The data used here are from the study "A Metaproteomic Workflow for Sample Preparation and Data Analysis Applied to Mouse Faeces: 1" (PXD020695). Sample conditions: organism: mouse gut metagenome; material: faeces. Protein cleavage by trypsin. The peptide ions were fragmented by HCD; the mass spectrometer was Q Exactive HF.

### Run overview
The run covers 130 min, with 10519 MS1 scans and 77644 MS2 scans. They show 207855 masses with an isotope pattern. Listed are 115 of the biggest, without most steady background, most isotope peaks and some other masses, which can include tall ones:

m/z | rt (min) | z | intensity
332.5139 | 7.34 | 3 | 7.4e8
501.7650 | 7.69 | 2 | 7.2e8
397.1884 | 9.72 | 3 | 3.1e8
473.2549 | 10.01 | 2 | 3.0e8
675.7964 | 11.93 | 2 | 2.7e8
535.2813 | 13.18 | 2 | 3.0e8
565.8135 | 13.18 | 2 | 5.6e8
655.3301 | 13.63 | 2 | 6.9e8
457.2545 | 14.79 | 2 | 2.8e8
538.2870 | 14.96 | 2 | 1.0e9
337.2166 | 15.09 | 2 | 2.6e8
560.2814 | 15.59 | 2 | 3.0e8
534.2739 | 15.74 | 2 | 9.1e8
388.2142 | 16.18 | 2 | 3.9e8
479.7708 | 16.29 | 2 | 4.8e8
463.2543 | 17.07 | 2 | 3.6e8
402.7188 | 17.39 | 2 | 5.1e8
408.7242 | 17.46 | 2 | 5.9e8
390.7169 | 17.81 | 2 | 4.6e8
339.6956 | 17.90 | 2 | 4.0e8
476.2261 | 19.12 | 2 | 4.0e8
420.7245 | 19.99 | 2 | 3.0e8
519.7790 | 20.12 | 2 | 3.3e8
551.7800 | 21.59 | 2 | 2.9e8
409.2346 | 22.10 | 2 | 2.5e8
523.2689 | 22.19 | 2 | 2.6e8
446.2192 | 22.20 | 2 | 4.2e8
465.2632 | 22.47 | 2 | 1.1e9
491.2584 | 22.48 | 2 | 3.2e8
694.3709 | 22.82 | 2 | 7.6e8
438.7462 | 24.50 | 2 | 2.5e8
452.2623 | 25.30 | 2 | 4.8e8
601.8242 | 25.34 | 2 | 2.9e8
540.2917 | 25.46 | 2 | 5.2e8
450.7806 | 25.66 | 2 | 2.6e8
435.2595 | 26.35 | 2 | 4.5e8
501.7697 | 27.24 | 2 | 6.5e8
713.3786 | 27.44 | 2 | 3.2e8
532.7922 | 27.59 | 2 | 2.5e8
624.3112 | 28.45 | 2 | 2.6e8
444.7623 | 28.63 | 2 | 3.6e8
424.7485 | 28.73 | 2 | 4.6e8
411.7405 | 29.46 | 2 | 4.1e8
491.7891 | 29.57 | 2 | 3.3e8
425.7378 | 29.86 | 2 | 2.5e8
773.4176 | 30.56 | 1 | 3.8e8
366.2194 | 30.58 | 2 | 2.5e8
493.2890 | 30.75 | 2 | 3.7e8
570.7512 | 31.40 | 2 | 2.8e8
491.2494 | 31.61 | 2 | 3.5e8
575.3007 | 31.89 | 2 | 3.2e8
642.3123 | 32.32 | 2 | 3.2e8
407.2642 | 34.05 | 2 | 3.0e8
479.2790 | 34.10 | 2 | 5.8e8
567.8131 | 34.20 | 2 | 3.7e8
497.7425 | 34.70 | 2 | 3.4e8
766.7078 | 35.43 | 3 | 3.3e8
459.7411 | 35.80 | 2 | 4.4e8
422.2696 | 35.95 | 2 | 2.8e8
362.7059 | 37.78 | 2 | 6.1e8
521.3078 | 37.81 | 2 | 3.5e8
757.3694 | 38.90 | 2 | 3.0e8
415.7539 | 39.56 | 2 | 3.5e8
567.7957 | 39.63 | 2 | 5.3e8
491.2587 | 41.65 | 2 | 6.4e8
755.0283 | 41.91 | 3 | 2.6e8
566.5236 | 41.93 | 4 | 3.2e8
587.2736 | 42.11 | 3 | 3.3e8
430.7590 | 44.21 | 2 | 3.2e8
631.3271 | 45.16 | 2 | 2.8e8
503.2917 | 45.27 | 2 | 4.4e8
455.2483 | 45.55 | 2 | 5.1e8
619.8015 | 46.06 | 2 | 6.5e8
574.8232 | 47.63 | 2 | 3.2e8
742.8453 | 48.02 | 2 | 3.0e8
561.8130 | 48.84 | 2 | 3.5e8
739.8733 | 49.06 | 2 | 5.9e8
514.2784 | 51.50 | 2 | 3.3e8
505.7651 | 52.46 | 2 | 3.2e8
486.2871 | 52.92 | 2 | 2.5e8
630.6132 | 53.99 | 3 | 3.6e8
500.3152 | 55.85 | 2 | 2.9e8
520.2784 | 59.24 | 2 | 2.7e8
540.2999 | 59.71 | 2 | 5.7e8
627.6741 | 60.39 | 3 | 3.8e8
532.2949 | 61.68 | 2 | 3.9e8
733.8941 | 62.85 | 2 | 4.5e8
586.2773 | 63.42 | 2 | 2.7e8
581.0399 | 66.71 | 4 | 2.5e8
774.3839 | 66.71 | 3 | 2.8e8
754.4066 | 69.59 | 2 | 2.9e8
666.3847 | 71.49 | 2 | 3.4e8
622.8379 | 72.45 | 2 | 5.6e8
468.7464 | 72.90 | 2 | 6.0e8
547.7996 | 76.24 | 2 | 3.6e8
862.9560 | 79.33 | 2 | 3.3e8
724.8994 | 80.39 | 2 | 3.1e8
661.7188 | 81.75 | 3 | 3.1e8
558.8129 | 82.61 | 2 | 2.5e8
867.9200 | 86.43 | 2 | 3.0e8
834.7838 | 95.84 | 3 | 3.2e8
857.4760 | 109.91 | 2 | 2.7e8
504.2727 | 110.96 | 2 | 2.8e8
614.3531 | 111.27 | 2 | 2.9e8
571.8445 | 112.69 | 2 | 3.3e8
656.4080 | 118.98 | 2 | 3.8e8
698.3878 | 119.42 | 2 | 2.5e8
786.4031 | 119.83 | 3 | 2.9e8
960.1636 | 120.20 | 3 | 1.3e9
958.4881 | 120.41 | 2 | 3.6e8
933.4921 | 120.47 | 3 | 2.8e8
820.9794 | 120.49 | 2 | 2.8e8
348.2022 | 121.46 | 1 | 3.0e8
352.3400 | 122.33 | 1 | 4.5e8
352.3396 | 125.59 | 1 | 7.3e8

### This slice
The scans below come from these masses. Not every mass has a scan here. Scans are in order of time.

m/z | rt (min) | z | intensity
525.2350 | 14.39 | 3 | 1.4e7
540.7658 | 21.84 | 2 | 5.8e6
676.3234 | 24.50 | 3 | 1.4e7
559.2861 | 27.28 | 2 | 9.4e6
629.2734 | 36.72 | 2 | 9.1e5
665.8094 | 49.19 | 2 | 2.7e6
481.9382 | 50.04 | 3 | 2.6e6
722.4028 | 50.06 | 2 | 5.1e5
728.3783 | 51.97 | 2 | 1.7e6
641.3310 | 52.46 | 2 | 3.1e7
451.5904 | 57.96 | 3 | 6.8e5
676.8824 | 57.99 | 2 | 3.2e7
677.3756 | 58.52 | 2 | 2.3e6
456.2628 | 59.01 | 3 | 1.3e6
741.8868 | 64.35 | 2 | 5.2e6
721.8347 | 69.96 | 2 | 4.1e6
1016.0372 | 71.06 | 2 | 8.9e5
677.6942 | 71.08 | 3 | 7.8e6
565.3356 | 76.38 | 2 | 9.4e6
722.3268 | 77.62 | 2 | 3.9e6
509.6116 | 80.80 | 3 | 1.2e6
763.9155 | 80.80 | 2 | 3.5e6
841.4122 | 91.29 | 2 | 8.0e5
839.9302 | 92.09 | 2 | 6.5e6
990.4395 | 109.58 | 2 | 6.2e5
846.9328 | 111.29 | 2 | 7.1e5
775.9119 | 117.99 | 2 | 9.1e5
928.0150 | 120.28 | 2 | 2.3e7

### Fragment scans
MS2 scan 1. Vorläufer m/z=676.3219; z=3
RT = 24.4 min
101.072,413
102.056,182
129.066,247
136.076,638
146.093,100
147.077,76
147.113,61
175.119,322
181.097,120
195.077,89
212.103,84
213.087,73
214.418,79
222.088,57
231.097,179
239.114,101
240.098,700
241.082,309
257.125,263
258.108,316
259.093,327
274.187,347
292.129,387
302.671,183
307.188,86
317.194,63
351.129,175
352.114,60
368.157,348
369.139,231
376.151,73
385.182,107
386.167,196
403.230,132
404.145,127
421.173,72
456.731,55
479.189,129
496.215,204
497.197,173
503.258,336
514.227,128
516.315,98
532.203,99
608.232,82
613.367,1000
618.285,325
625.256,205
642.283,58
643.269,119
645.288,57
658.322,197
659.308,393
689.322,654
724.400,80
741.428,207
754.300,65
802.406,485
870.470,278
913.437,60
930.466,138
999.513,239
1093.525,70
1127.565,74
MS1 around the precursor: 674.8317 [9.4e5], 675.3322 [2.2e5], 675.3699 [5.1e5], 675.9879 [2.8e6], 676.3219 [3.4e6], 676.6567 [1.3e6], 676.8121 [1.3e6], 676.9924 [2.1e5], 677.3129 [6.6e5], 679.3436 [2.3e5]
Peak assignments:
m/z 175.119: y(1) +R
m/z 274.187: y(2) +V
m/z 403.230: y(3) +E
m/z 516.315: y(4) +L
m/z 613.367: y(5) +P
m/z 307.188: y(5)²⁺
m/z 741.428: y(6) +Q
m/z 870.470: y(7) +E
m/z 999.513: y(8) +E
m/z 1127.565: y(9) +Q
m/z 258.108: b(2) +EQ
m/z 386.167: b(3) +Q
m/z 514.227: b(4) +Q
m/z 643.269: b(5) +E
m/z 724.400: y(6)-NH3
m/z 240.098: b(2)-H2O
m/z 241.082: b(2)-NH3
m/z 368.157: b(3)-H2O
m/z 369.139: b(3)-NH3
m/z 496.215: b(4)-H2O
m/z 497.197: b(4)-NH3
m/z 625.256: b(5)-H2O
m/z 754.300: b(6)-H2O
m/z 102.056: a(1)
m/z 257.125: internal QQ
m/z 385.182: internal QQQ
m/z 101.072: Imm-Q
Likeliest peptide: EQQQEEQQEEQPLEVR
Probability correct: 80%
Alternative assignments: EQQQEQQQEEQPLEVR with an M+1 precursor, probability 10%
The fragments do not clearly separate these candidates.
Probably co-isolated: EEYQLADGEAAR (2+, m/z 676.31): b(2) 259.093, y(3) 317.194, y(5) 503.258, y(6) 618.285, y(7) 689.322, y(8) 802.406, y(9) 930.466, y(10) 1093.525

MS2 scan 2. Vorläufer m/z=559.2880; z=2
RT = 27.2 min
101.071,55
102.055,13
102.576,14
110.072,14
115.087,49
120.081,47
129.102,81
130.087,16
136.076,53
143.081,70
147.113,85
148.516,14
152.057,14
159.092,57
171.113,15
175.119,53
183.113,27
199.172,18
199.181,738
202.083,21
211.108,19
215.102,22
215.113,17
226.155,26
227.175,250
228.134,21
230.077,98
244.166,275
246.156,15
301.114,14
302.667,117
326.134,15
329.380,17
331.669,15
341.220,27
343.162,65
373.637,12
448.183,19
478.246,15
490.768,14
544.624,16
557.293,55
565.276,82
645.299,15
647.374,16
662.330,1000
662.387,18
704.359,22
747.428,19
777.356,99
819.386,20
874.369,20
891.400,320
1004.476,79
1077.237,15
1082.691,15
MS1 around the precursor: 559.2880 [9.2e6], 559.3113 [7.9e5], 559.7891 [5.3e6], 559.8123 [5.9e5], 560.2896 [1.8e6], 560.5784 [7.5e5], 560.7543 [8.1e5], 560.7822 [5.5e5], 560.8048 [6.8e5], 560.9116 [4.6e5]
Peak assignments:
m/z 175.119: y(1) +R
m/z 246.156: y(2) +A
m/z 478.246: y(4) +MT
m/z 565.276: y(5) +S
m/z 662.330: y(6) +P
m/z 331.669: y(6)²⁺
m/z 777.356: y(7) +D
m/z 891.400: y(8) +N
m/z 1004.476: y(9) +L
m/z 227.175: b(2) +LL
m/z 341.220: b(3) +N
m/z 645.299: y(6)-NH3
m/z 874.369: y(8)-NH3
m/z 199.181: a(2)
m/z 202.083: internal ND-CO
m/z 228.134: internal LN
m/z 230.077: internal ND
m/z 343.162: internal LND
Likeliest peptide: LLNDPSMTAR
Probability correct: 99%

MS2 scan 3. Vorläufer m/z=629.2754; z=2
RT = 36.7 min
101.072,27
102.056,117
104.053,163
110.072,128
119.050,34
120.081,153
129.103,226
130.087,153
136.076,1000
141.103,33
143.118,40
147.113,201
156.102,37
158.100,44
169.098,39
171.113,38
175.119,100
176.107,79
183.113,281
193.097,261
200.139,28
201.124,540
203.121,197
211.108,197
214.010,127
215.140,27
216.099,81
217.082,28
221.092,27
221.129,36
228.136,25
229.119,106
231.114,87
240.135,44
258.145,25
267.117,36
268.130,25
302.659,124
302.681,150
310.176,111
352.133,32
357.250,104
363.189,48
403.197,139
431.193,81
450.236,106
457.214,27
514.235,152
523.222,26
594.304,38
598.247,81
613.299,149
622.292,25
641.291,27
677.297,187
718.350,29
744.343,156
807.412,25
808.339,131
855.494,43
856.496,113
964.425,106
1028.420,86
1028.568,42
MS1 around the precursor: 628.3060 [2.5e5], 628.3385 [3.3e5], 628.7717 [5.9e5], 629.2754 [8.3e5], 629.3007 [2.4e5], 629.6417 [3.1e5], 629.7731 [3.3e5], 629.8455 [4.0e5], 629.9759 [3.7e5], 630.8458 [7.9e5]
Peak assignments:
m/z 147.113: y(1) +K
m/z 310.176: y(2) +Y
m/z 457.214: y(3) +M(ox)
m/z 514.235: y(4) +G
m/z 677.297: y(5) +Y
m/z 808.339: y(6) +M
m/z 1028.420: y(8) +GY
m/z 229.119: b(2) +EV
m/z 129.103: y(1)-H2O
m/z 130.087: y(1)-NH3
m/z 450.236: y(4)-CH4SO
m/z 613.299: y(5)-CH4SO
m/z 744.343: y(6)-CH4SO
m/z 964.425: y(8)-CH4SO
m/z 211.108: b(2)-H2O
m/z 268.130: b(3)-H2O
m/z 431.193: b(4)-H2O
m/z 102.056: a(1)
m/z 201.124: a(2)
m/z 258.145: a(3)
m/z 193.097: internal GY-CO
m/z 221.092: internal GY
m/z 352.133: internal GYM
m/z 104.053: Imm-M
m/z 136.076: Imm-Y
Likeliest peptide: EVGYMYGM(ox)YK with an M+1 precursor
Probability correct: 99%

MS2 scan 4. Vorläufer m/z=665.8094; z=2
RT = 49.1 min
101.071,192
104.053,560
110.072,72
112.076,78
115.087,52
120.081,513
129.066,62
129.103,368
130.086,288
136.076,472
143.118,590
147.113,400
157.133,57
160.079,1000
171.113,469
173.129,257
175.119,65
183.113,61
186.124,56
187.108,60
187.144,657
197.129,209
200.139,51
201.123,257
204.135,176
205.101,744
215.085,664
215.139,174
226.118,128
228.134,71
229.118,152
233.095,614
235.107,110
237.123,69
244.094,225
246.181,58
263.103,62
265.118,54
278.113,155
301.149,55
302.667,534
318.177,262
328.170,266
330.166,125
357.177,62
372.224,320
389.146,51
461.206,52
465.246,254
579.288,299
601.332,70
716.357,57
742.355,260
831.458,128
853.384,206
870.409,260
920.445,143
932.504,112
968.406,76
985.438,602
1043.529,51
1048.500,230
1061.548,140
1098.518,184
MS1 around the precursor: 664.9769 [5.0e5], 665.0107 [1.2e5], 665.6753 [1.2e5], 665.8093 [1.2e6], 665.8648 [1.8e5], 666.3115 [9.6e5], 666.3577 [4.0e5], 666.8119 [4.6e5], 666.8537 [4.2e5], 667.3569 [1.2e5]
Peak assignments:
m/z 147.113: y(1) +K
m/z 204.135: y(2) +G
m/z 318.177: y(3) +N
m/z 465.246: y(4) +F
m/z 579.288: y(5) +N
m/z 742.355: y(6) +Y
m/z 870.409: y(7) +Q
m/z 985.438: y(8) +D
m/z 1098.518: y(9) +I
m/z 233.095: b(2) +MT
m/z 461.206: b(4) +ID
m/z 129.103: y(1)-H2O
m/z 130.086: y(1)-NH3
m/z 186.124: y(2)-H2O
m/z 187.108: y(2)-NH3
m/z 301.149: y(3)-NH3
m/z 853.384: y(7)-NH3
m/z 968.406: y(8)-NH3
m/z 215.085: b(2)-H2O
m/z 328.170: b(3)-H2O
m/z 205.101: a(2)
m/z 187.144: internal TI-CO
m/z 197.129: internal TI-H2O
m/z 201.123: internal ID-CO
m/z 215.139: internal TI
m/z 229.118: internal ID
m/z 244.094: internal DQ
m/z 278.113: internal YN
m/z 330.166: internal TID
m/z 357.177: internal IDQ
m/z 101.071: Imm-Q
m/z 104.053: Imm-M
m/z 120.081: Imm-F
m/z 136.076: Imm-Y
Likeliest peptide: MTIDQYNFNGK
Probability correct: 99%

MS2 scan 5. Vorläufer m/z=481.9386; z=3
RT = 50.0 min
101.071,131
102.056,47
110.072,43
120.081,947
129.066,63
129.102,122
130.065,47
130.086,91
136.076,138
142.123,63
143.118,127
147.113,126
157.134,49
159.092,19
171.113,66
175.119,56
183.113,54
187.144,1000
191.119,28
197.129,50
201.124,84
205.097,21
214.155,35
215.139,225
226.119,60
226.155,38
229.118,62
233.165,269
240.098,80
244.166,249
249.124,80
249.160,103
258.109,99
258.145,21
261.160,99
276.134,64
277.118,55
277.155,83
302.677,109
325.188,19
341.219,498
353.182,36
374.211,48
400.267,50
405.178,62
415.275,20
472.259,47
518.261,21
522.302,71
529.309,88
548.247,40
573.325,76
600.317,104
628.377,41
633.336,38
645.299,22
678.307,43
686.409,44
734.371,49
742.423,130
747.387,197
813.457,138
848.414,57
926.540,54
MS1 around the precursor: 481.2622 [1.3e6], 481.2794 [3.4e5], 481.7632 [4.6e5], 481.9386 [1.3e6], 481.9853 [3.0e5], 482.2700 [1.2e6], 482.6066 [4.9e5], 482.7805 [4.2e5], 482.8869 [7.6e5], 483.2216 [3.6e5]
Peak assignments:
m/z 147.113: y(1) +K
m/z 244.166: y(2) +P
m/z 400.267: y(3) +R
m/z 529.309: y(4) +E
m/z 628.377: y(5) +V
m/z 742.423: y(6) +N
m/z 813.457: y(7) +A
m/z 926.540: y(8) +I
m/z 261.160: b(2) +LF
m/z 518.261: b(4) +EQ
m/z 129.102: y(1)-H2O
m/z 130.086: y(1)-NH3
m/z 226.155: y(2)-H2O
m/z 233.165: a(2)
m/z 405.178: internal FEQ
m/z 101.071: Imm-Q
m/z 102.056: Imm-E
m/z 120.081: Imm-F
Likeliest peptide: LFEQIANVERPK
Probability correct: 99%

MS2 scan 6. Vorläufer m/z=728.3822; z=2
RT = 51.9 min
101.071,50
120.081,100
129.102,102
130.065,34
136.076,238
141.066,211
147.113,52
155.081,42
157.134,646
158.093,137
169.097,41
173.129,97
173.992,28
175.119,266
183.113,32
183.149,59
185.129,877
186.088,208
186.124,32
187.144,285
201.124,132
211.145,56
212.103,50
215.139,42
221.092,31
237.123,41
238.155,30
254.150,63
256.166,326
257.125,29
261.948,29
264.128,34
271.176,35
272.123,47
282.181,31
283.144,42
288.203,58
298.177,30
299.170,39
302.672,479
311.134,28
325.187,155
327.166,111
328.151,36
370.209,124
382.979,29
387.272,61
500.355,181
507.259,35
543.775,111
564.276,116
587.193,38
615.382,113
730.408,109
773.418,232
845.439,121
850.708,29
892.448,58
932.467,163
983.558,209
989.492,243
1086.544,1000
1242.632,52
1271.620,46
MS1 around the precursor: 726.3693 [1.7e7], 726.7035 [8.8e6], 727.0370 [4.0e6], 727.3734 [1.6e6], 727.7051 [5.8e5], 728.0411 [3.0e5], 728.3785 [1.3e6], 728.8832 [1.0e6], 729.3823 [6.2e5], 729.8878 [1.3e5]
Peak assignments:
m/z 175.119: y(1) +R
m/z 288.203: y(2) +L
m/z 387.272: y(3) +V
m/z 500.355: y(4) +I
m/z 615.382: y(5) +D
m/z 730.408: y(6) +D
m/z 845.439: y(7) +D
m/z 932.467: y(8) +S
m/z 989.492: y(9) +G
m/z 1086.544: y(10) +P
m/z 543.775: y(10)²⁺
m/z 1271.620: y(12) +AN
m/z 185.129: b(2) +AL
m/z 256.166: b(3) +A
m/z 370.209: b(4) +N
m/z 158.093: y(1)-NH3
m/z 271.176: y(2)-NH3
m/z 238.155: b(3)-H2O
m/z 507.259: b(6)-NH3
m/z 157.134: a(2)
m/z 155.081: internal PG
m/z 186.088: internal AN
m/z 212.103: internal NP
m/z 299.170: internal LAN
m/z 587.193: internal PGSDDD
Likeliest peptide: ALANPGSDDDIVLR
Probability correct: 90%

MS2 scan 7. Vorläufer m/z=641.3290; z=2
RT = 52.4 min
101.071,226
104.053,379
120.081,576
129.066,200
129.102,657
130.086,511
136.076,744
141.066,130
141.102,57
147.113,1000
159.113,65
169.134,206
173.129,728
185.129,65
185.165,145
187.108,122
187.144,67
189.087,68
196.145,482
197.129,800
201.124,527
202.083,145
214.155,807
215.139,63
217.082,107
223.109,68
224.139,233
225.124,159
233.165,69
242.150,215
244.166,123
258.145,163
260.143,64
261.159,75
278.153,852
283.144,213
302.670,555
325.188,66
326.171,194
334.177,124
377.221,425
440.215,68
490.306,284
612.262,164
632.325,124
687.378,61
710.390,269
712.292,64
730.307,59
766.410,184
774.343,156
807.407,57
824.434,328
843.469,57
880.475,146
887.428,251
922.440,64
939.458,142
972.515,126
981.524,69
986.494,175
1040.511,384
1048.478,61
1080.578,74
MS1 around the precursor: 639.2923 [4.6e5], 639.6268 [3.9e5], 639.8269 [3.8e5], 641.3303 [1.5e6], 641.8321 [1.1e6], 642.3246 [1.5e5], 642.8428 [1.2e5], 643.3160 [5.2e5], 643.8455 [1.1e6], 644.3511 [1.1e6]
Peak assignments:
m/z 147.113: y(1) +K
m/z 278.153: y(2) +M
m/z 377.221: y(3) +V
m/z 490.306: y(4) +L
m/z 710.390: y(6) +GY
m/z 824.434: y(7) +N
m/z 939.458: y(8) +D
m/z 1040.511: y(9) +T
m/z 242.150: b(2) +QL
m/z 129.102: y(1)-H2O
m/z 130.086: y(1)-NH3
m/z 260.143: y(2)-H2O
m/z 807.407: y(7)-NH3
m/z 922.440: y(8)-NH3
m/z 224.139: b(2)-H2O
m/z 225.124: b(2)-NH3
m/z 325.188: b(3)-H2O
m/z 326.171: b(3)-NH3
m/z 440.215: b(4)-H2O
m/z 612.262: b(6)-NH3
m/z 774.343: b(7)-H2O
m/z 887.428: b(8)-H2O
m/z 986.494: b(9)-H2O
m/z 101.071: a(1)
m/z 214.155: a(2)
m/z 632.325: precursor-H2O²⁺
m/z 187.144: internal LT-CO
m/z 189.087: internal TD-CO
m/z 197.129: internal LT-H2O
m/z 215.139: internal LT
m/z 217.082: internal TD
m/z 334.177: internal GYL
m/z 104.053: Imm-M
m/z 136.076: Imm-Y
Likeliest peptide: QLTDNGYLVMK
Probability correct: 99%

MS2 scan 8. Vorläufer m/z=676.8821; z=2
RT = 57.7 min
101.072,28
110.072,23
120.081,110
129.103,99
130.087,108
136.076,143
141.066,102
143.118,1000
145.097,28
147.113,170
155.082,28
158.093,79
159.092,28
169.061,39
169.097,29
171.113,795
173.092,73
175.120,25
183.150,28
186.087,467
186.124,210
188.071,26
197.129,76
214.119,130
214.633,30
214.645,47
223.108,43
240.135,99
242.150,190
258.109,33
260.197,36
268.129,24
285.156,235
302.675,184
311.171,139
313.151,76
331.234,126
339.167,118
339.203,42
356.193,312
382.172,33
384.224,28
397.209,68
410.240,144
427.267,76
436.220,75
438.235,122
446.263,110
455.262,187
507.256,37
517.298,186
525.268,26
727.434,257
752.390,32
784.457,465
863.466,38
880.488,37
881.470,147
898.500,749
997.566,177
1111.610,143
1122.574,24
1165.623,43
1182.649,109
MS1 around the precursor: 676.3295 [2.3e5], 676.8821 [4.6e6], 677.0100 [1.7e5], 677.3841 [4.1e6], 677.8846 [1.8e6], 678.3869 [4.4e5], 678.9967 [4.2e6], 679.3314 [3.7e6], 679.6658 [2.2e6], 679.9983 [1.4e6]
Peak assignments:
m/z 147.113: y(1) +K
m/z 260.197: y(2) +L
m/z 331.234: y(3) +A
m/z 446.263: y(4) +D
m/z 517.298: y(5) +A
m/z 727.434: y(7) +PI
m/z 784.457: y(8) +G
m/z 898.500: y(9) +N
m/z 997.566: y(10) +V
m/z 1111.610: y(11) +N
m/z 1182.649: y(12) +A
m/z 171.113: b(2) +AV
m/z 242.150: b(3) +A
m/z 356.193: b(4) +N
m/z 455.262: b(5) +V
m/z 129.103: y(1)-H2O
m/z 130.087: y(1)-NH3
m/z 880.488: y(9)-H2O
m/z 881.470: y(9)-NH3
m/z 1165.623: y(12)-NH3
m/z 339.167: b(4)-NH3
m/z 438.235: b(5)-NH3
m/z 143.118: a(2)
m/z 427.267: a(5)
m/z 155.082: internal GP
m/z 158.093: internal AN-CO
m/z 186.087: internal AN
m/z 186.124: internal NV-CO
m/z 214.119: internal NV
m/z 258.109: internal ADA
m/z 285.156: internal VAN
m/z 339.203: internal GPIA
m/z 384.224: internal VANV
m/z 397.209: internal PIAD
Likeliest peptide: AVANVNGPIADALK
Probability correct: 99%

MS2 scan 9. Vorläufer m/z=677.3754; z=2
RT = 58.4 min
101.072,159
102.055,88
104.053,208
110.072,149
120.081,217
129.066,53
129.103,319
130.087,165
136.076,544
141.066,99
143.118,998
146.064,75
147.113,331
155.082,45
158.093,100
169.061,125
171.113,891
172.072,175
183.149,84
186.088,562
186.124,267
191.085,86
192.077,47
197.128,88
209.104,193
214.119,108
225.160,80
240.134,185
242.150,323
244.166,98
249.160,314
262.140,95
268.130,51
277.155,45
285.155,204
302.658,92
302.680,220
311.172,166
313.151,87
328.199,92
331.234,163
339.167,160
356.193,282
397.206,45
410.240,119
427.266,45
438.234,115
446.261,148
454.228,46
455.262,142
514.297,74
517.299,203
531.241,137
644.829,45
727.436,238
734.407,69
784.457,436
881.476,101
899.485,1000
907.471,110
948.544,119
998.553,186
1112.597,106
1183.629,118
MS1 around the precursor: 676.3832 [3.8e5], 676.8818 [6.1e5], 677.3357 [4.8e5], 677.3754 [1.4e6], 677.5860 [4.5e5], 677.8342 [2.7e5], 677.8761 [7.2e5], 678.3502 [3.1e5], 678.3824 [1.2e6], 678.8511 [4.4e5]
Compared with scan 8, this peptide measures about 0.99 Da heavier. The peaks in common include scan 8's b(4), b(5), y(1), y(3), y(4), y(5), y(7) and y(8). Shifted by that mass: that scan's y(9) to 899.485, y(10) to 998.553, y(11) to 1112.597, y(12) to 1183.629.
Peak assignments:
m/z 147.113: y(1) +K
m/z 331.234: y(3) +AL
m/z 446.261: y(4) +D
m/z 517.299: y(5) +A
m/z 727.436: y(7) +PI
m/z 784.457: y(8) +G
m/z 899.485: y(9) +N(deam)
m/z 998.553: y(10) +V
m/z 1112.597: y(11) +N
m/z 1183.629: y(12) +A
m/z 171.113: b(2) +AV
m/z 242.150: b(3) +A
m/z 356.193: b(4) +N
m/z 455.262: b(5) +V
m/z 129.103: y(1)-H2O
m/z 130.087: y(1)-NH3
m/z 881.476: y(9)-H2O
m/z 339.167: b(4)-NH3
m/z 438.234: b(5)-NH3
m/z 143.118: a(2)
m/z 328.199: a(4)
m/z 427.266: a(5)
m/z 155.082: internal GP
m/z 158.093: internal AN-CO
m/z 186.088: internal AN
m/z 186.124: internal NV-CO
m/z 214.119: internal NV
m/z 285.155: internal VAN
m/z 397.206: internal PIAD
Likeliest peptide: AVANVN(deam)GPIADALK
Probability correct: 99%

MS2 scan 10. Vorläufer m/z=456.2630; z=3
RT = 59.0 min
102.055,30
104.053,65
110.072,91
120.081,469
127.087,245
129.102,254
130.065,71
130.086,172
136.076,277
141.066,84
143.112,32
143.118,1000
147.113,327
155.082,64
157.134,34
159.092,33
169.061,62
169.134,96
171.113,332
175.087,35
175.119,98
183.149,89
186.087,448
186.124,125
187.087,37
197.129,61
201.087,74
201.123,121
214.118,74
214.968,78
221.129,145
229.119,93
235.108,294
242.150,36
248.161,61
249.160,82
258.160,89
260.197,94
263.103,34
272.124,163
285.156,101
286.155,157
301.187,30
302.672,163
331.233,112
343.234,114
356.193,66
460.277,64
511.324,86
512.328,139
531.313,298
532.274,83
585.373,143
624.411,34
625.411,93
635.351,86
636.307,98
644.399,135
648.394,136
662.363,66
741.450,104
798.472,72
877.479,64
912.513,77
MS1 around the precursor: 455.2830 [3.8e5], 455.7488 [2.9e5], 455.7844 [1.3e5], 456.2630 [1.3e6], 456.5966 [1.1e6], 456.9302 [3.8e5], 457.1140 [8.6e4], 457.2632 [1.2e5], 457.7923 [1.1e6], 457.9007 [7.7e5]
Peak assignments: nothing assigned
Likeliest peptide: unknown

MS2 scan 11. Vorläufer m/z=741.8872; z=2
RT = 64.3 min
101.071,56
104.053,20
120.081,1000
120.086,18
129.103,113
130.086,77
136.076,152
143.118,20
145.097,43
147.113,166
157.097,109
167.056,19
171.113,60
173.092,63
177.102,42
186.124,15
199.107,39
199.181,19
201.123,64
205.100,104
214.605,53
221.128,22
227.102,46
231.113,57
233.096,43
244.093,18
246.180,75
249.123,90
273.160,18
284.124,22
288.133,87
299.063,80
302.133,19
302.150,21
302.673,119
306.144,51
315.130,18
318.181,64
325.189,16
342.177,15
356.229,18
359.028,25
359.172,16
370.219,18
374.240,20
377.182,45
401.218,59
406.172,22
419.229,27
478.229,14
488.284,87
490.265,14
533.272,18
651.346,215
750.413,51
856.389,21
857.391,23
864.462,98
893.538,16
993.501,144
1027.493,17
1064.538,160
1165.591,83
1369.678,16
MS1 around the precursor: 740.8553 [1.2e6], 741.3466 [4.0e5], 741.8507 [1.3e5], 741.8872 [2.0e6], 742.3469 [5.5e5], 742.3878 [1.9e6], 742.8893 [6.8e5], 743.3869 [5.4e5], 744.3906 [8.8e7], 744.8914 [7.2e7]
Peak assignments:
m/z 147.113: y(1) +K
m/z 246.180: y(2) +V
m/z 374.240: y(3) +Q
m/z 488.284: y(4) +N
m/z 651.346: y(5) +Y
m/z 750.413: y(6) +V
m/z 864.462: y(7) +N
m/z 993.501: y(8) +E
m/z 1064.538: y(9) +A
m/z 1165.591: y(10) +T
m/z 1369.678: y(12) +GF
m/z 171.113: b(2) +LG
m/z 318.181: b(3) +F
m/z 419.229: b(4) +T
m/z 490.265: b(5) +A
m/z 129.103: y(1)-H2O
m/z 130.086: y(1)-NH3
m/z 356.229: y(3)-H2O
m/z 401.218: b(4)-H2O
m/z 143.118: a(2)
m/z 145.097: internal TA-CO
m/z 173.092: internal TA
m/z 221.128: internal FT-CO
m/z 231.113: internal FT-H2O
m/z 244.093: internal EN
m/z 249.123: internal FT
m/z 284.124: internal TAE-H2O
m/z 288.133: internal GFT-H2O
m/z 302.133: internal TAE
m/z 306.144: internal GFT
m/z 315.130: internal AEN
m/z 342.177: internal NQV
m/z 377.182: internal NVY
m/z 406.172: internal YNQ
m/z 101.071: Imm-Q
m/z 120.081: Imm-F
m/z 136.076: Imm-Y
Likeliest peptide: LGFTAENVYNQVK
Probability correct: 99%

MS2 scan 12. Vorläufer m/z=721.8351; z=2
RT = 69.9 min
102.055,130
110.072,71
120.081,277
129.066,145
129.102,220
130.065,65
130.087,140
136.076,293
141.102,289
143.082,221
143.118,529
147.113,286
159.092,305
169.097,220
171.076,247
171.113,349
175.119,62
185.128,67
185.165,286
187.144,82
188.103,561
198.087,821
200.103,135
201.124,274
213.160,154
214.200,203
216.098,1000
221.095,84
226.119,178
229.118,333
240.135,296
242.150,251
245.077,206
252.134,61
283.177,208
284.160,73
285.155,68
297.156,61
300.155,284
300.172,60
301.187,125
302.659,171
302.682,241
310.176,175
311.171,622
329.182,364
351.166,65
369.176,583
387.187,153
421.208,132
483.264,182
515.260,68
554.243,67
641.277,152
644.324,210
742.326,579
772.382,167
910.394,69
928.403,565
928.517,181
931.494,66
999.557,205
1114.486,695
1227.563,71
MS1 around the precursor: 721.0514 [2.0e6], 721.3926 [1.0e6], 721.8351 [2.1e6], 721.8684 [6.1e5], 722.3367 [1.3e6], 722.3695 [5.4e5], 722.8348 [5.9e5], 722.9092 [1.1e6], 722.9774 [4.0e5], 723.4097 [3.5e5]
Peak assignments:
m/z 147.113: y(1) +K
m/z 310.176: y(2) +Y
m/z 554.243: y(4) +DE
m/z 641.277: y(5) +S
m/z 742.326: y(6) +T
m/z 928.403: y(7) +W
m/z 1114.486: y(8) +W
m/z 1227.563: y(9) +I
m/z 216.098: b(2) +NT
m/z 329.182: b(3) +I
m/z 515.260: b(4) +W
m/z 129.102: y(1)-H2O
m/z 130.087: y(1)-NH3
m/z 421.208: y(3)-H2O
m/z 910.394: y(7)-H2O
m/z 198.087: b(2)-H2O
m/z 311.171: b(3)-H2O
m/z 188.103: a(2)
m/z 301.187: a(3)
m/z 245.077: internal DE
m/z 300.172: internal IW
m/z 102.055: Imm-E
m/z 136.076: Imm-Y
m/z 159.092: Imm-W
Likeliest peptide: NTIWWTSDEYK
Probability correct: 99%

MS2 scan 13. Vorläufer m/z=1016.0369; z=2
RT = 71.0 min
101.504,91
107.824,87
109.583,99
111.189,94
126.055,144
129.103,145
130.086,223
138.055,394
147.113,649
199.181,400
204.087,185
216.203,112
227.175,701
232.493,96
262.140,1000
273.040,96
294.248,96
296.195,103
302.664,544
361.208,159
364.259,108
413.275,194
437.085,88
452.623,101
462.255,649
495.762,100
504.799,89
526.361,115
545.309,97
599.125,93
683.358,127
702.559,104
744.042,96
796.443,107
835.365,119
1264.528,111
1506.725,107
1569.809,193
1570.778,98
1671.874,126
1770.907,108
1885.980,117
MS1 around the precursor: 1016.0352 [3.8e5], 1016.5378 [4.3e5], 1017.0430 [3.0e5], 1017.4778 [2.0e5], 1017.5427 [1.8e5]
Peak assignments:
m/z 147.113: y(1) +K
m/z 262.140: y(2) +D
m/z 361.208: y(3) +V
m/z 462.255: y(4) +T
m/z 835.365: y(7) +EED
m/z 227.175: b(2) +IL
m/z 413.275: b(4) +VS
m/z 526.361: b(5) +L
m/z 1569.809: b(14)
m/z 129.103: y(1)-H2O
m/z 130.086: y(1)-NH3
m/z 199.181: a(2)
Likeliest peptide: ILVSLLQASRDEEDTVDK
Probability correct: 90%

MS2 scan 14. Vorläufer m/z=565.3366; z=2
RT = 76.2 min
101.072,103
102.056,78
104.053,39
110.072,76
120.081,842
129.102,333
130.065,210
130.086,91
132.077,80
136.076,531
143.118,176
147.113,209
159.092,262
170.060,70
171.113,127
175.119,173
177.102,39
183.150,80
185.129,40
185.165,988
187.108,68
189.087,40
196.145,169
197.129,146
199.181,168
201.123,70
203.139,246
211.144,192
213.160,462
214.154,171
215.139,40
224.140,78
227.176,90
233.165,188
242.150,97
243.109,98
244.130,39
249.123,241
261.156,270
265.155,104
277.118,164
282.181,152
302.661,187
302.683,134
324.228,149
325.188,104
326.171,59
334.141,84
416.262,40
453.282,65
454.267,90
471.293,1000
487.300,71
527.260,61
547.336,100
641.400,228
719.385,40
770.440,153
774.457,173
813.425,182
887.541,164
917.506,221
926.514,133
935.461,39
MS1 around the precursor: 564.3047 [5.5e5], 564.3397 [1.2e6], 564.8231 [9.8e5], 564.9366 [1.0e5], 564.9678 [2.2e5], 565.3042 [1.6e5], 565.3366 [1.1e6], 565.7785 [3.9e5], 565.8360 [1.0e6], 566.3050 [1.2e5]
Peak assignments:
m/z 147.113: y(1) +K
m/z 261.156: y(2) +N
m/z 471.293: y(4) +PL
m/z 641.400: y(6) +GI
m/z 770.440: y(7) +E
m/z 917.506: y(8) +F
m/z 213.160: b(2) +VL
m/z 129.102: y(1)-H2O
m/z 130.086: y(1)-NH3
m/z 244.130: y(2)-NH3
m/z 453.282: y(4)-H2O
m/z 454.267: y(4)-NH3
m/z 185.165: a(2)
m/z 143.118: internal GI-CO
m/z 171.113: internal GI
m/z 183.150: internal IP-CO
m/z 211.144: internal IP
m/z 249.123: internal FE-CO
m/z 277.118: internal FE
m/z 324.228: internal IPL
m/z 325.188: internal PLN
m/z 334.141: internal FEG
m/z 102.056: Imm-E
m/z 120.081: Imm-F
Likeliest peptide: VLFEGIPLNK
Probability correct: 99%

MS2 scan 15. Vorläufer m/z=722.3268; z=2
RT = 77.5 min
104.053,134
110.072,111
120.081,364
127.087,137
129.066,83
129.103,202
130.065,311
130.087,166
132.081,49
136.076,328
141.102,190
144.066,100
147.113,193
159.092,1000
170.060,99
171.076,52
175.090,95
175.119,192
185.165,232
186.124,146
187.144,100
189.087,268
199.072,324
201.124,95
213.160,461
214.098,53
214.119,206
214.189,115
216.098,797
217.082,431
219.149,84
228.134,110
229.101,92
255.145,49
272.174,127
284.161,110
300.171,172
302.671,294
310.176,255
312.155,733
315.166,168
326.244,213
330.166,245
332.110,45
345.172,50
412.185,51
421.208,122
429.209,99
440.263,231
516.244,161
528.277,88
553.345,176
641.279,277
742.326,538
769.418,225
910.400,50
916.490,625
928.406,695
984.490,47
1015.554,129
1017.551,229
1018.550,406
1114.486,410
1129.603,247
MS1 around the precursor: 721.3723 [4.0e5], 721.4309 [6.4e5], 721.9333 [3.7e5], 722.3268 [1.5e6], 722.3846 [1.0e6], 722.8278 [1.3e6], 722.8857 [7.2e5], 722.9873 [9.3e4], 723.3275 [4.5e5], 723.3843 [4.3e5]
Against scan 12, the neutral mass is about 0.98 Da heavier. Shared peaks include that scan's y(1), y(2), y(5), y(6), y(7) and y(8). Moved by the same mass: that scan's b(2) to 217.082, b(3) to 330.166, b(4) to 516.244.
Peak assignments:
m/z 147.113: y(1) +K
m/z 310.176: y(2) +Y
m/z 641.279: y(5) +SDE
m/z 742.326: y(6) +T
m/z 928.406: y(7) +W
m/z 1114.486: y(8) +W
m/z 217.082: b(2) +N(deam)T
m/z 330.166: b(3) +I
m/z 516.244: b(4) +W
m/z 129.103: y(1)-H2O
m/z 130.087: y(1)-NH3
m/z 421.208: y(3)-H2O
m/z 910.400: y(7)-H2O
m/z 199.072: b(2)-H2O
m/z 312.155: b(3)-H2O
m/z 189.087: a(2)
m/z 272.174: internal IW-CO
m/z 300.171: internal IW
m/z 332.110: internal SDE
m/z 136.076: Imm-Y
m/z 159.092: Imm-W
Likeliest peptide: N(deam)TIWWTSDEYK
Probability correct: 98%

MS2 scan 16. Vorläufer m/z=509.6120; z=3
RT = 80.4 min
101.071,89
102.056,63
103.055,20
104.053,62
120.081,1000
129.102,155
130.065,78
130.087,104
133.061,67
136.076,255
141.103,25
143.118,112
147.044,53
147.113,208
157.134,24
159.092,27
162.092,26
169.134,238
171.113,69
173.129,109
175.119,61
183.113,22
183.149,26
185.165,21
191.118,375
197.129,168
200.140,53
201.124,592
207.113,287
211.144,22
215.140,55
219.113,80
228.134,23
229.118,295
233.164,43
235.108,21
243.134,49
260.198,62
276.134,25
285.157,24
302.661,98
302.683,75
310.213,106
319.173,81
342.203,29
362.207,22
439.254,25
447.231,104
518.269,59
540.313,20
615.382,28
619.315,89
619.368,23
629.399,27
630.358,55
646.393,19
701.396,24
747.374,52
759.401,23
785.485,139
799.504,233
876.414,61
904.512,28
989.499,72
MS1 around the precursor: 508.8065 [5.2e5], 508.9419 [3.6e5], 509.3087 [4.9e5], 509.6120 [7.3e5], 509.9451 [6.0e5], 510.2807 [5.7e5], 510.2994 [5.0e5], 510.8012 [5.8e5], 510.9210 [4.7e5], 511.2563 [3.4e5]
Peak assignments:
m/z 175.119: y(1) +R
m/z 319.173: y(3) +SG
m/z 447.231: y(4) +Q
m/z 518.269: y(5) +A
m/z 619.315: y(6) +T
m/z 747.374: y(7) +Q
m/z 876.414: y(8) +E
m/z 989.499: y(9) +L
m/z 229.118: b(2) +DI
m/z 342.203: b(3) +L
m/z 439.254: b(4) +P
m/z 201.124: a(2)
m/z 310.213: internal LPV
m/z 101.071: Imm-Q
m/z 102.056: Imm-E
Likeliest peptide: DILPVLEQTAQSGR
Probability correct: 99%

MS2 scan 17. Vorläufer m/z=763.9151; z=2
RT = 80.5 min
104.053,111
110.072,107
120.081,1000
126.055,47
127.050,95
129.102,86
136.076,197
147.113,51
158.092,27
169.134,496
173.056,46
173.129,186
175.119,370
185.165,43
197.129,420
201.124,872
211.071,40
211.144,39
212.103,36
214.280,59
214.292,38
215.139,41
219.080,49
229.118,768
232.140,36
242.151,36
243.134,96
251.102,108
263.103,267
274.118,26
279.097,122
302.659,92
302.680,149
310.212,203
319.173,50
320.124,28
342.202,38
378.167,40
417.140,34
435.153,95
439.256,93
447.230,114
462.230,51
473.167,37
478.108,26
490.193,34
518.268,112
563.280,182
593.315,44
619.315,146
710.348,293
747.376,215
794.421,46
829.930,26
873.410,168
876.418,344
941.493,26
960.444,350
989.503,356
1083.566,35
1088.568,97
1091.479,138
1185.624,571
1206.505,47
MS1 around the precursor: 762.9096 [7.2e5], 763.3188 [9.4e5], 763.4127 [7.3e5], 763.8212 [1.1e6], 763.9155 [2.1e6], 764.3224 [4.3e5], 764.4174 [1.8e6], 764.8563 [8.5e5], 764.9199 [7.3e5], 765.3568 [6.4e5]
The same neutral mass as scan 16, at another charge and at about the same time. The peaks in common include that scan's y(1), y(3), y(4), y(5), y(6), y(7), y(8) and y(9).
Peak assignments:
m/z 175.119: y(1) +R
m/z 232.140: y(2) +G
m/z 319.173: y(3) +S
m/z 447.230: y(4) +Q
m/z 518.268: y(5) +A
m/z 619.315: y(6) +T
m/z 747.376: y(7) +Q
m/z 876.418: y(8) +E
m/z 989.503: y(9) +L
m/z 1088.568: y(10) +V
m/z 1185.624: y(11) +P
m/z 593.315: y(11)²⁺
m/z 229.118: b(2) +DI
m/z 342.202: b(3) +L
m/z 439.256: b(4) +P
m/z 158.092: y(1)-NH3
m/z 201.124: a(2)
m/z 169.134: internal PV-CO
m/z 197.129: internal PV
m/z 211.144: internal LP
m/z 215.139: internal LE-CO
m/z 243.134: internal LE
m/z 310.212: internal LPV
Likeliest peptide: DILPVLEQTAQSGR
Probability correct: 99%

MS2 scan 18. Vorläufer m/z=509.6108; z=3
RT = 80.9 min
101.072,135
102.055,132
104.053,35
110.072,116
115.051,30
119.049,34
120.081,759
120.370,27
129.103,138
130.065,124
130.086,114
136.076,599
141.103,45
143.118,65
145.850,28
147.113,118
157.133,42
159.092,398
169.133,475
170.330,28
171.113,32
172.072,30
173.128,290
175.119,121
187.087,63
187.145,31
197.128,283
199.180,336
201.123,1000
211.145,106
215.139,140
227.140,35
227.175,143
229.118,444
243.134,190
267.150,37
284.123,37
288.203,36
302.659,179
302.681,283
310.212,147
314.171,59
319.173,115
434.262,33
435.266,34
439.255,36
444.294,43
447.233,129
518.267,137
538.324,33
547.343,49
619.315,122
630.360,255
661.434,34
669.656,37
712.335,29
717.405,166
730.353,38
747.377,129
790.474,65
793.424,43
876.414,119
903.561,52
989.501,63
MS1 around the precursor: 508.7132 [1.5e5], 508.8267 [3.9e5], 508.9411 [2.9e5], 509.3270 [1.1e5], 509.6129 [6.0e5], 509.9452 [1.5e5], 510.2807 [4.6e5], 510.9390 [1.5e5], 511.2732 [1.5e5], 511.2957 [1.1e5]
Same precursor as scan 16. Shared peaks include that scan's y(1), y(3), y(4), y(5), y(6), y(7), y(8) and y(9).
Peak assignments:
m/z 175.119: y(1) +R
m/z 319.173: y(3) +SG
m/z 447.233: y(4) +Q
m/z 518.267: y(5) +A
m/z 619.315: y(6) +T
m/z 747.377: y(7) +Q
m/z 876.414: y(8) +E
m/z 989.501: y(9) +L
m/z 229.118: b(2) +DI
m/z 439.255: b(4) +LP
m/z 538.324: b(5) +V
m/z 730.353: y(7)-NH3
m/z 201.123: a(2)
m/z 310.212: internal LPV
m/z 101.072: Imm-Q
m/z 102.055: Imm-E
Likeliest peptide: DILPVLEQTAQSGR
Probability correct: 99%

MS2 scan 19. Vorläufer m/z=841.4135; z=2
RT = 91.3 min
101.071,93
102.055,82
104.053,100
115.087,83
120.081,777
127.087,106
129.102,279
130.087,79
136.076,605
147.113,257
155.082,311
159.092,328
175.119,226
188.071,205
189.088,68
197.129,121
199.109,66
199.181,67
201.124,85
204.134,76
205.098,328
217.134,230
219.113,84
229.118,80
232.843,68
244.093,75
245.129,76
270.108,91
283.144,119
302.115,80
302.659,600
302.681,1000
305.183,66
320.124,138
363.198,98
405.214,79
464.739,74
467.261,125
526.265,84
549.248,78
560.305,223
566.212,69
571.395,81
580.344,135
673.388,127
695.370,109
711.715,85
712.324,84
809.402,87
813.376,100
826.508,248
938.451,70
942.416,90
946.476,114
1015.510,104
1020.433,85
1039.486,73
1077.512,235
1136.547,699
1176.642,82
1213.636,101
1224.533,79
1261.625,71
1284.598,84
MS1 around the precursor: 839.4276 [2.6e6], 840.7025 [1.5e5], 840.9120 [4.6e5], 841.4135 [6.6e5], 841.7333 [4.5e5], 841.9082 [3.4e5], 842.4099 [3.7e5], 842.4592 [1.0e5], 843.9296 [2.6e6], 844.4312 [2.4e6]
Peak assignments:
m/z 147.113: y(1) +K
m/z 204.134: y(2) +G
m/z 305.183: y(3) +T
m/z 549.248: y(5) +DE
m/z 809.402: y(7) +LF
m/z 938.451: y(8) +E
m/z 1039.486: y(9) +T
m/z 1136.547: y(10) +P
m/z 130.087: y(1)-NH3
m/z 283.144: b(4)-H2O
m/z 129.102: a(2)
m/z 102.055: Imm-E
m/z 120.081: Imm-F
Likeliest peptide: VGSGPFPTELFDETGK with an M+1 precursor
Probability correct: 99%

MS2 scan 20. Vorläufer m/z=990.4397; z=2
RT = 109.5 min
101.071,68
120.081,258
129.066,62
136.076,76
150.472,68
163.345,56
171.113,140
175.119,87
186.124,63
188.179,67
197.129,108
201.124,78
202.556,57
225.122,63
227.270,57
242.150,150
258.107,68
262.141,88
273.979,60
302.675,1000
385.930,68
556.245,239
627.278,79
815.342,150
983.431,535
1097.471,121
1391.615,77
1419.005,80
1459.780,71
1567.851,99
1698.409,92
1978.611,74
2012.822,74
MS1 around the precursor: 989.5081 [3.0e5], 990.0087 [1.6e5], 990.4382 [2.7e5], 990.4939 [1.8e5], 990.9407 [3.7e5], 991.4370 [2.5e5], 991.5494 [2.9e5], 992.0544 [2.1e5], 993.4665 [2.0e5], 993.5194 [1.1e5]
Peak assignments:
m/z 262.141: y(2) +DK
m/z 556.245: y(4) +YM
m/z 627.278: y(5) +A
m/z 815.342: y(7) +GM
m/z 983.431: y(9) +PA
m/z 1097.471: y(10) +N
m/z 1391.615: y(12) +FF
m/z 171.113: b(2) +LG
m/z 242.150: b(3) +A
m/z 101.071: internal GA-CO
m/z 129.066: internal GA
m/z 258.107: internal GAE
m/z 120.081: Imm-F
m/z 136.076: Imm-Y
Likeliest peptide: LGAESMFFNPAGMAYMDK
Probability correct: 99%

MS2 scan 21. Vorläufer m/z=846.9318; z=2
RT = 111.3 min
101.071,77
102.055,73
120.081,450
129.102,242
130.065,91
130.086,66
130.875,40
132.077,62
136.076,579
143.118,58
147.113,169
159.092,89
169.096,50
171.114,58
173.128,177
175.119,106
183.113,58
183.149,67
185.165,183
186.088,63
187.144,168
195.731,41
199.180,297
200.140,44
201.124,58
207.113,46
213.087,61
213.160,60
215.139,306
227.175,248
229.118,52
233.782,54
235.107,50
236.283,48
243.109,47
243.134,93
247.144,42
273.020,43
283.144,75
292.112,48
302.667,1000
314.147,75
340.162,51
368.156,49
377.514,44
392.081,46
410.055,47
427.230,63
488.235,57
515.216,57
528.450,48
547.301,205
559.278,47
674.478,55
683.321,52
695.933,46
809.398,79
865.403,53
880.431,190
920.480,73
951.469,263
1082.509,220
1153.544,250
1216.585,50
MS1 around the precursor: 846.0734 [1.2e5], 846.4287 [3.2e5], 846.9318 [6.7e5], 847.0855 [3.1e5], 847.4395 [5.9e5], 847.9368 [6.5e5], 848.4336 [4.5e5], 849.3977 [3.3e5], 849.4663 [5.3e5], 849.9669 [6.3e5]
Peak assignments:
m/z 175.119: y(1) +R
m/z 547.301: y(5)
m/z 809.398: y(7) +FD
m/z 880.431: y(8) +A
m/z 951.469: y(9) +A
m/z 1082.509: y(10) +M
m/z 1153.544: y(11) +A
m/z 227.175: b(2) +IL
m/z 199.180: a(2)
m/z 314.147: internal ANQ
m/z 427.230: internal LANQ
m/z 101.071: Imm-Q
m/z 120.081: Imm-F
Likeliest peptide: ILANQAMAAFDAAVMR
Probability correct: 99%

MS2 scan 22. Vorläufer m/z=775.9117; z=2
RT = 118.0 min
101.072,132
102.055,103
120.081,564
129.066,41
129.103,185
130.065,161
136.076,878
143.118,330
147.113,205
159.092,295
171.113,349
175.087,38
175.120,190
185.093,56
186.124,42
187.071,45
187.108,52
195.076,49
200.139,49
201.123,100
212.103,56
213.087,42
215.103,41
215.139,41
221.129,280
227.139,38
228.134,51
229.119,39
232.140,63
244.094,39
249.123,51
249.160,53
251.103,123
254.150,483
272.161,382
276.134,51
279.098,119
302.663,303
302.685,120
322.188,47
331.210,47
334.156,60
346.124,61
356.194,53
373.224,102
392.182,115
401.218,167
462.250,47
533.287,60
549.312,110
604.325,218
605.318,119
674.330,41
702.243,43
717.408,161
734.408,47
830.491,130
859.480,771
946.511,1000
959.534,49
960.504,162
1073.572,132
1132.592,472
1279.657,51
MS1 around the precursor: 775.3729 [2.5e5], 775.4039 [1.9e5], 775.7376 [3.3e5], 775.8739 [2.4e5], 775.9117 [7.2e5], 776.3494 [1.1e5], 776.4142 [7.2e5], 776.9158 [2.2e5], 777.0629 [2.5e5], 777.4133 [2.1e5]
Peak assignments:
m/z 175.120: y(1) +R
m/z 322.188: y(2) +F
m/z 549.312: y(4) +NI
m/z 859.480: y(7) +PNV
m/z 946.511: y(8) +S
m/z 1132.592: y(9) +W
m/z 1279.657: y(10) +F
m/z 171.113: b(2) +GL
m/z 272.161: b(3) +T
m/z 254.150: b(3)-H2O
m/z 401.218: b(4)-H2O
m/z 674.330: b(6)-H2O
m/z 143.118: a(2)
m/z 185.093: internal SP
m/z 200.139: internal NI-CO
m/z 212.103: internal PN
m/z 215.139: internal LT
m/z 221.129: internal TF-CO
m/z 228.134: internal NI
m/z 249.123: internal TF
m/z 334.156: internal FW
m/z 120.081: Imm-F
m/z 159.092: Imm-W
Likeliest peptide: GLTFWSPNVNIFR
Probability correct: 99%

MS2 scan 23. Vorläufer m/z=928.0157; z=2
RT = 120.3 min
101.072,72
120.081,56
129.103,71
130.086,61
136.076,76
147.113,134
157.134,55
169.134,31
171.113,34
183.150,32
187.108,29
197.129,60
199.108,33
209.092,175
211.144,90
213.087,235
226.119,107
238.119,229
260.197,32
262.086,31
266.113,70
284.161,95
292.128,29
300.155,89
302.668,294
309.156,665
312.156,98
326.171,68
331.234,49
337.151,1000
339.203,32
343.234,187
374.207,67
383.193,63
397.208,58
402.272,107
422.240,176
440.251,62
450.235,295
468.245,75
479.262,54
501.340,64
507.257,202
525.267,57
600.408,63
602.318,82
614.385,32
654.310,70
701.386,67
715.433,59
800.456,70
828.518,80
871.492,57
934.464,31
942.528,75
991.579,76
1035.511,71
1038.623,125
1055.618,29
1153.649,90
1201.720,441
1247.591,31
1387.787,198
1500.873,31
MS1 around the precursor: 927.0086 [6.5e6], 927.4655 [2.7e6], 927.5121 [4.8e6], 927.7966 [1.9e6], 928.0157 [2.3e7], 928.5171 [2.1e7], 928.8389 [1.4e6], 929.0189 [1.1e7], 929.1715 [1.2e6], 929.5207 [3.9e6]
Peak assignments:
m/z 147.113: y(1) +K
m/z 260.197: y(2) +L
m/z 331.234: y(3) +A
m/z 402.272: y(4) +A
m/z 501.340: y(5) +V
m/z 600.408: y(6) +V
m/z 715.433: y(7) +D
m/z 828.518: y(8) +L
m/z 991.579: y(9) +Y
m/z 1201.720: y(11) +PL
m/z 1387.787: y(13) +GE
m/z 1500.873: y(14) +L
m/z 468.245: b(5)
m/z 525.267: b(6) +G
m/z 654.310: b(7) +E
m/z 129.103: y(1)-H2O
m/z 130.086: y(1)-NH3
m/z 209.092: b(2)-H2O
m/z 266.113: b(3)-H2O
m/z 337.151: b(4)-H2O
m/z 450.235: b(5)-H2O
m/z 507.257: b(6)-H2O
m/z 199.108: a(2)
m/z 440.251: a(5)
m/z 171.113: internal LG
m/z 183.150: internal PL-CO
m/z 211.144: internal PL
m/z 226.119: internal PGA
m/z 300.155: internal LGE
m/z 339.203: internal PGAL
m/z 374.207: internal PLY
m/z 397.208: internal LGEP
m/z 602.318: internal PLYLD
m/z 701.386: internal PLYLDV
m/z 136.076: Imm-Y
Likeliest peptide: EPGALGEPLYLDVVAALK
Probability correct: 99%

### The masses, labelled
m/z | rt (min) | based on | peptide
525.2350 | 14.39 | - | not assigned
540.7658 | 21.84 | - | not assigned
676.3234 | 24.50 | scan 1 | EQQQEEQQEEQPLEVR (uncertain)
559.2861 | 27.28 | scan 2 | LLNDPSMTAR
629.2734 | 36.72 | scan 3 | EVGYMYGM(ox)YK with an M+1 precursor
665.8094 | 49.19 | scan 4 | MTIDQYNFNGK
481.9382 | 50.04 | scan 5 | LFEQIANVERPK
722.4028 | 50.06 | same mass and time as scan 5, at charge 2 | LFEQIANVERPK
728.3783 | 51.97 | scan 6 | ALANPGSDDDIVLR
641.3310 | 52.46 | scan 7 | QLTDNGYLVMK
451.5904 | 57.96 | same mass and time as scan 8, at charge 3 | AVANVNGPIADALK
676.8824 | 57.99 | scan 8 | AVANVNGPIADALK
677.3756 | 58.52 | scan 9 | AVANVN(deam)GPIADALK
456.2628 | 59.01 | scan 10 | not assigned
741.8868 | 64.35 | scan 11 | LGFTAENVYNQVK
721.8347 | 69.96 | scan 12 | NTIWWTSDEYK
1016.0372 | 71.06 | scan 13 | ILVSLLQASRDEEDTVDK
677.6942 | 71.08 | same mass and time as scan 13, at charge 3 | ILVSLLQASRDEEDTVDK
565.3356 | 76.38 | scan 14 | VLFEGIPLNK
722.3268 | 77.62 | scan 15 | N(deam)TIWWTSDEYK
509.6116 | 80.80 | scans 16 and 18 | DILPVLEQTAQSGR
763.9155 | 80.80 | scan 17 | DILPVLEQTAQSGR
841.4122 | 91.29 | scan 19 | VGSGPFPTELFDETGK with an M+1 precursor
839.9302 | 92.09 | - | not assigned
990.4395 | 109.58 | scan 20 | LGAESMFFNPAGMAYMDK
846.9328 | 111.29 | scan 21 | ILANQAMAAFDAAVMR
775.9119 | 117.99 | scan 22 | GLTFWSPNVNIFR
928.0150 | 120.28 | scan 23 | EPGALGEPLYLDVVAALK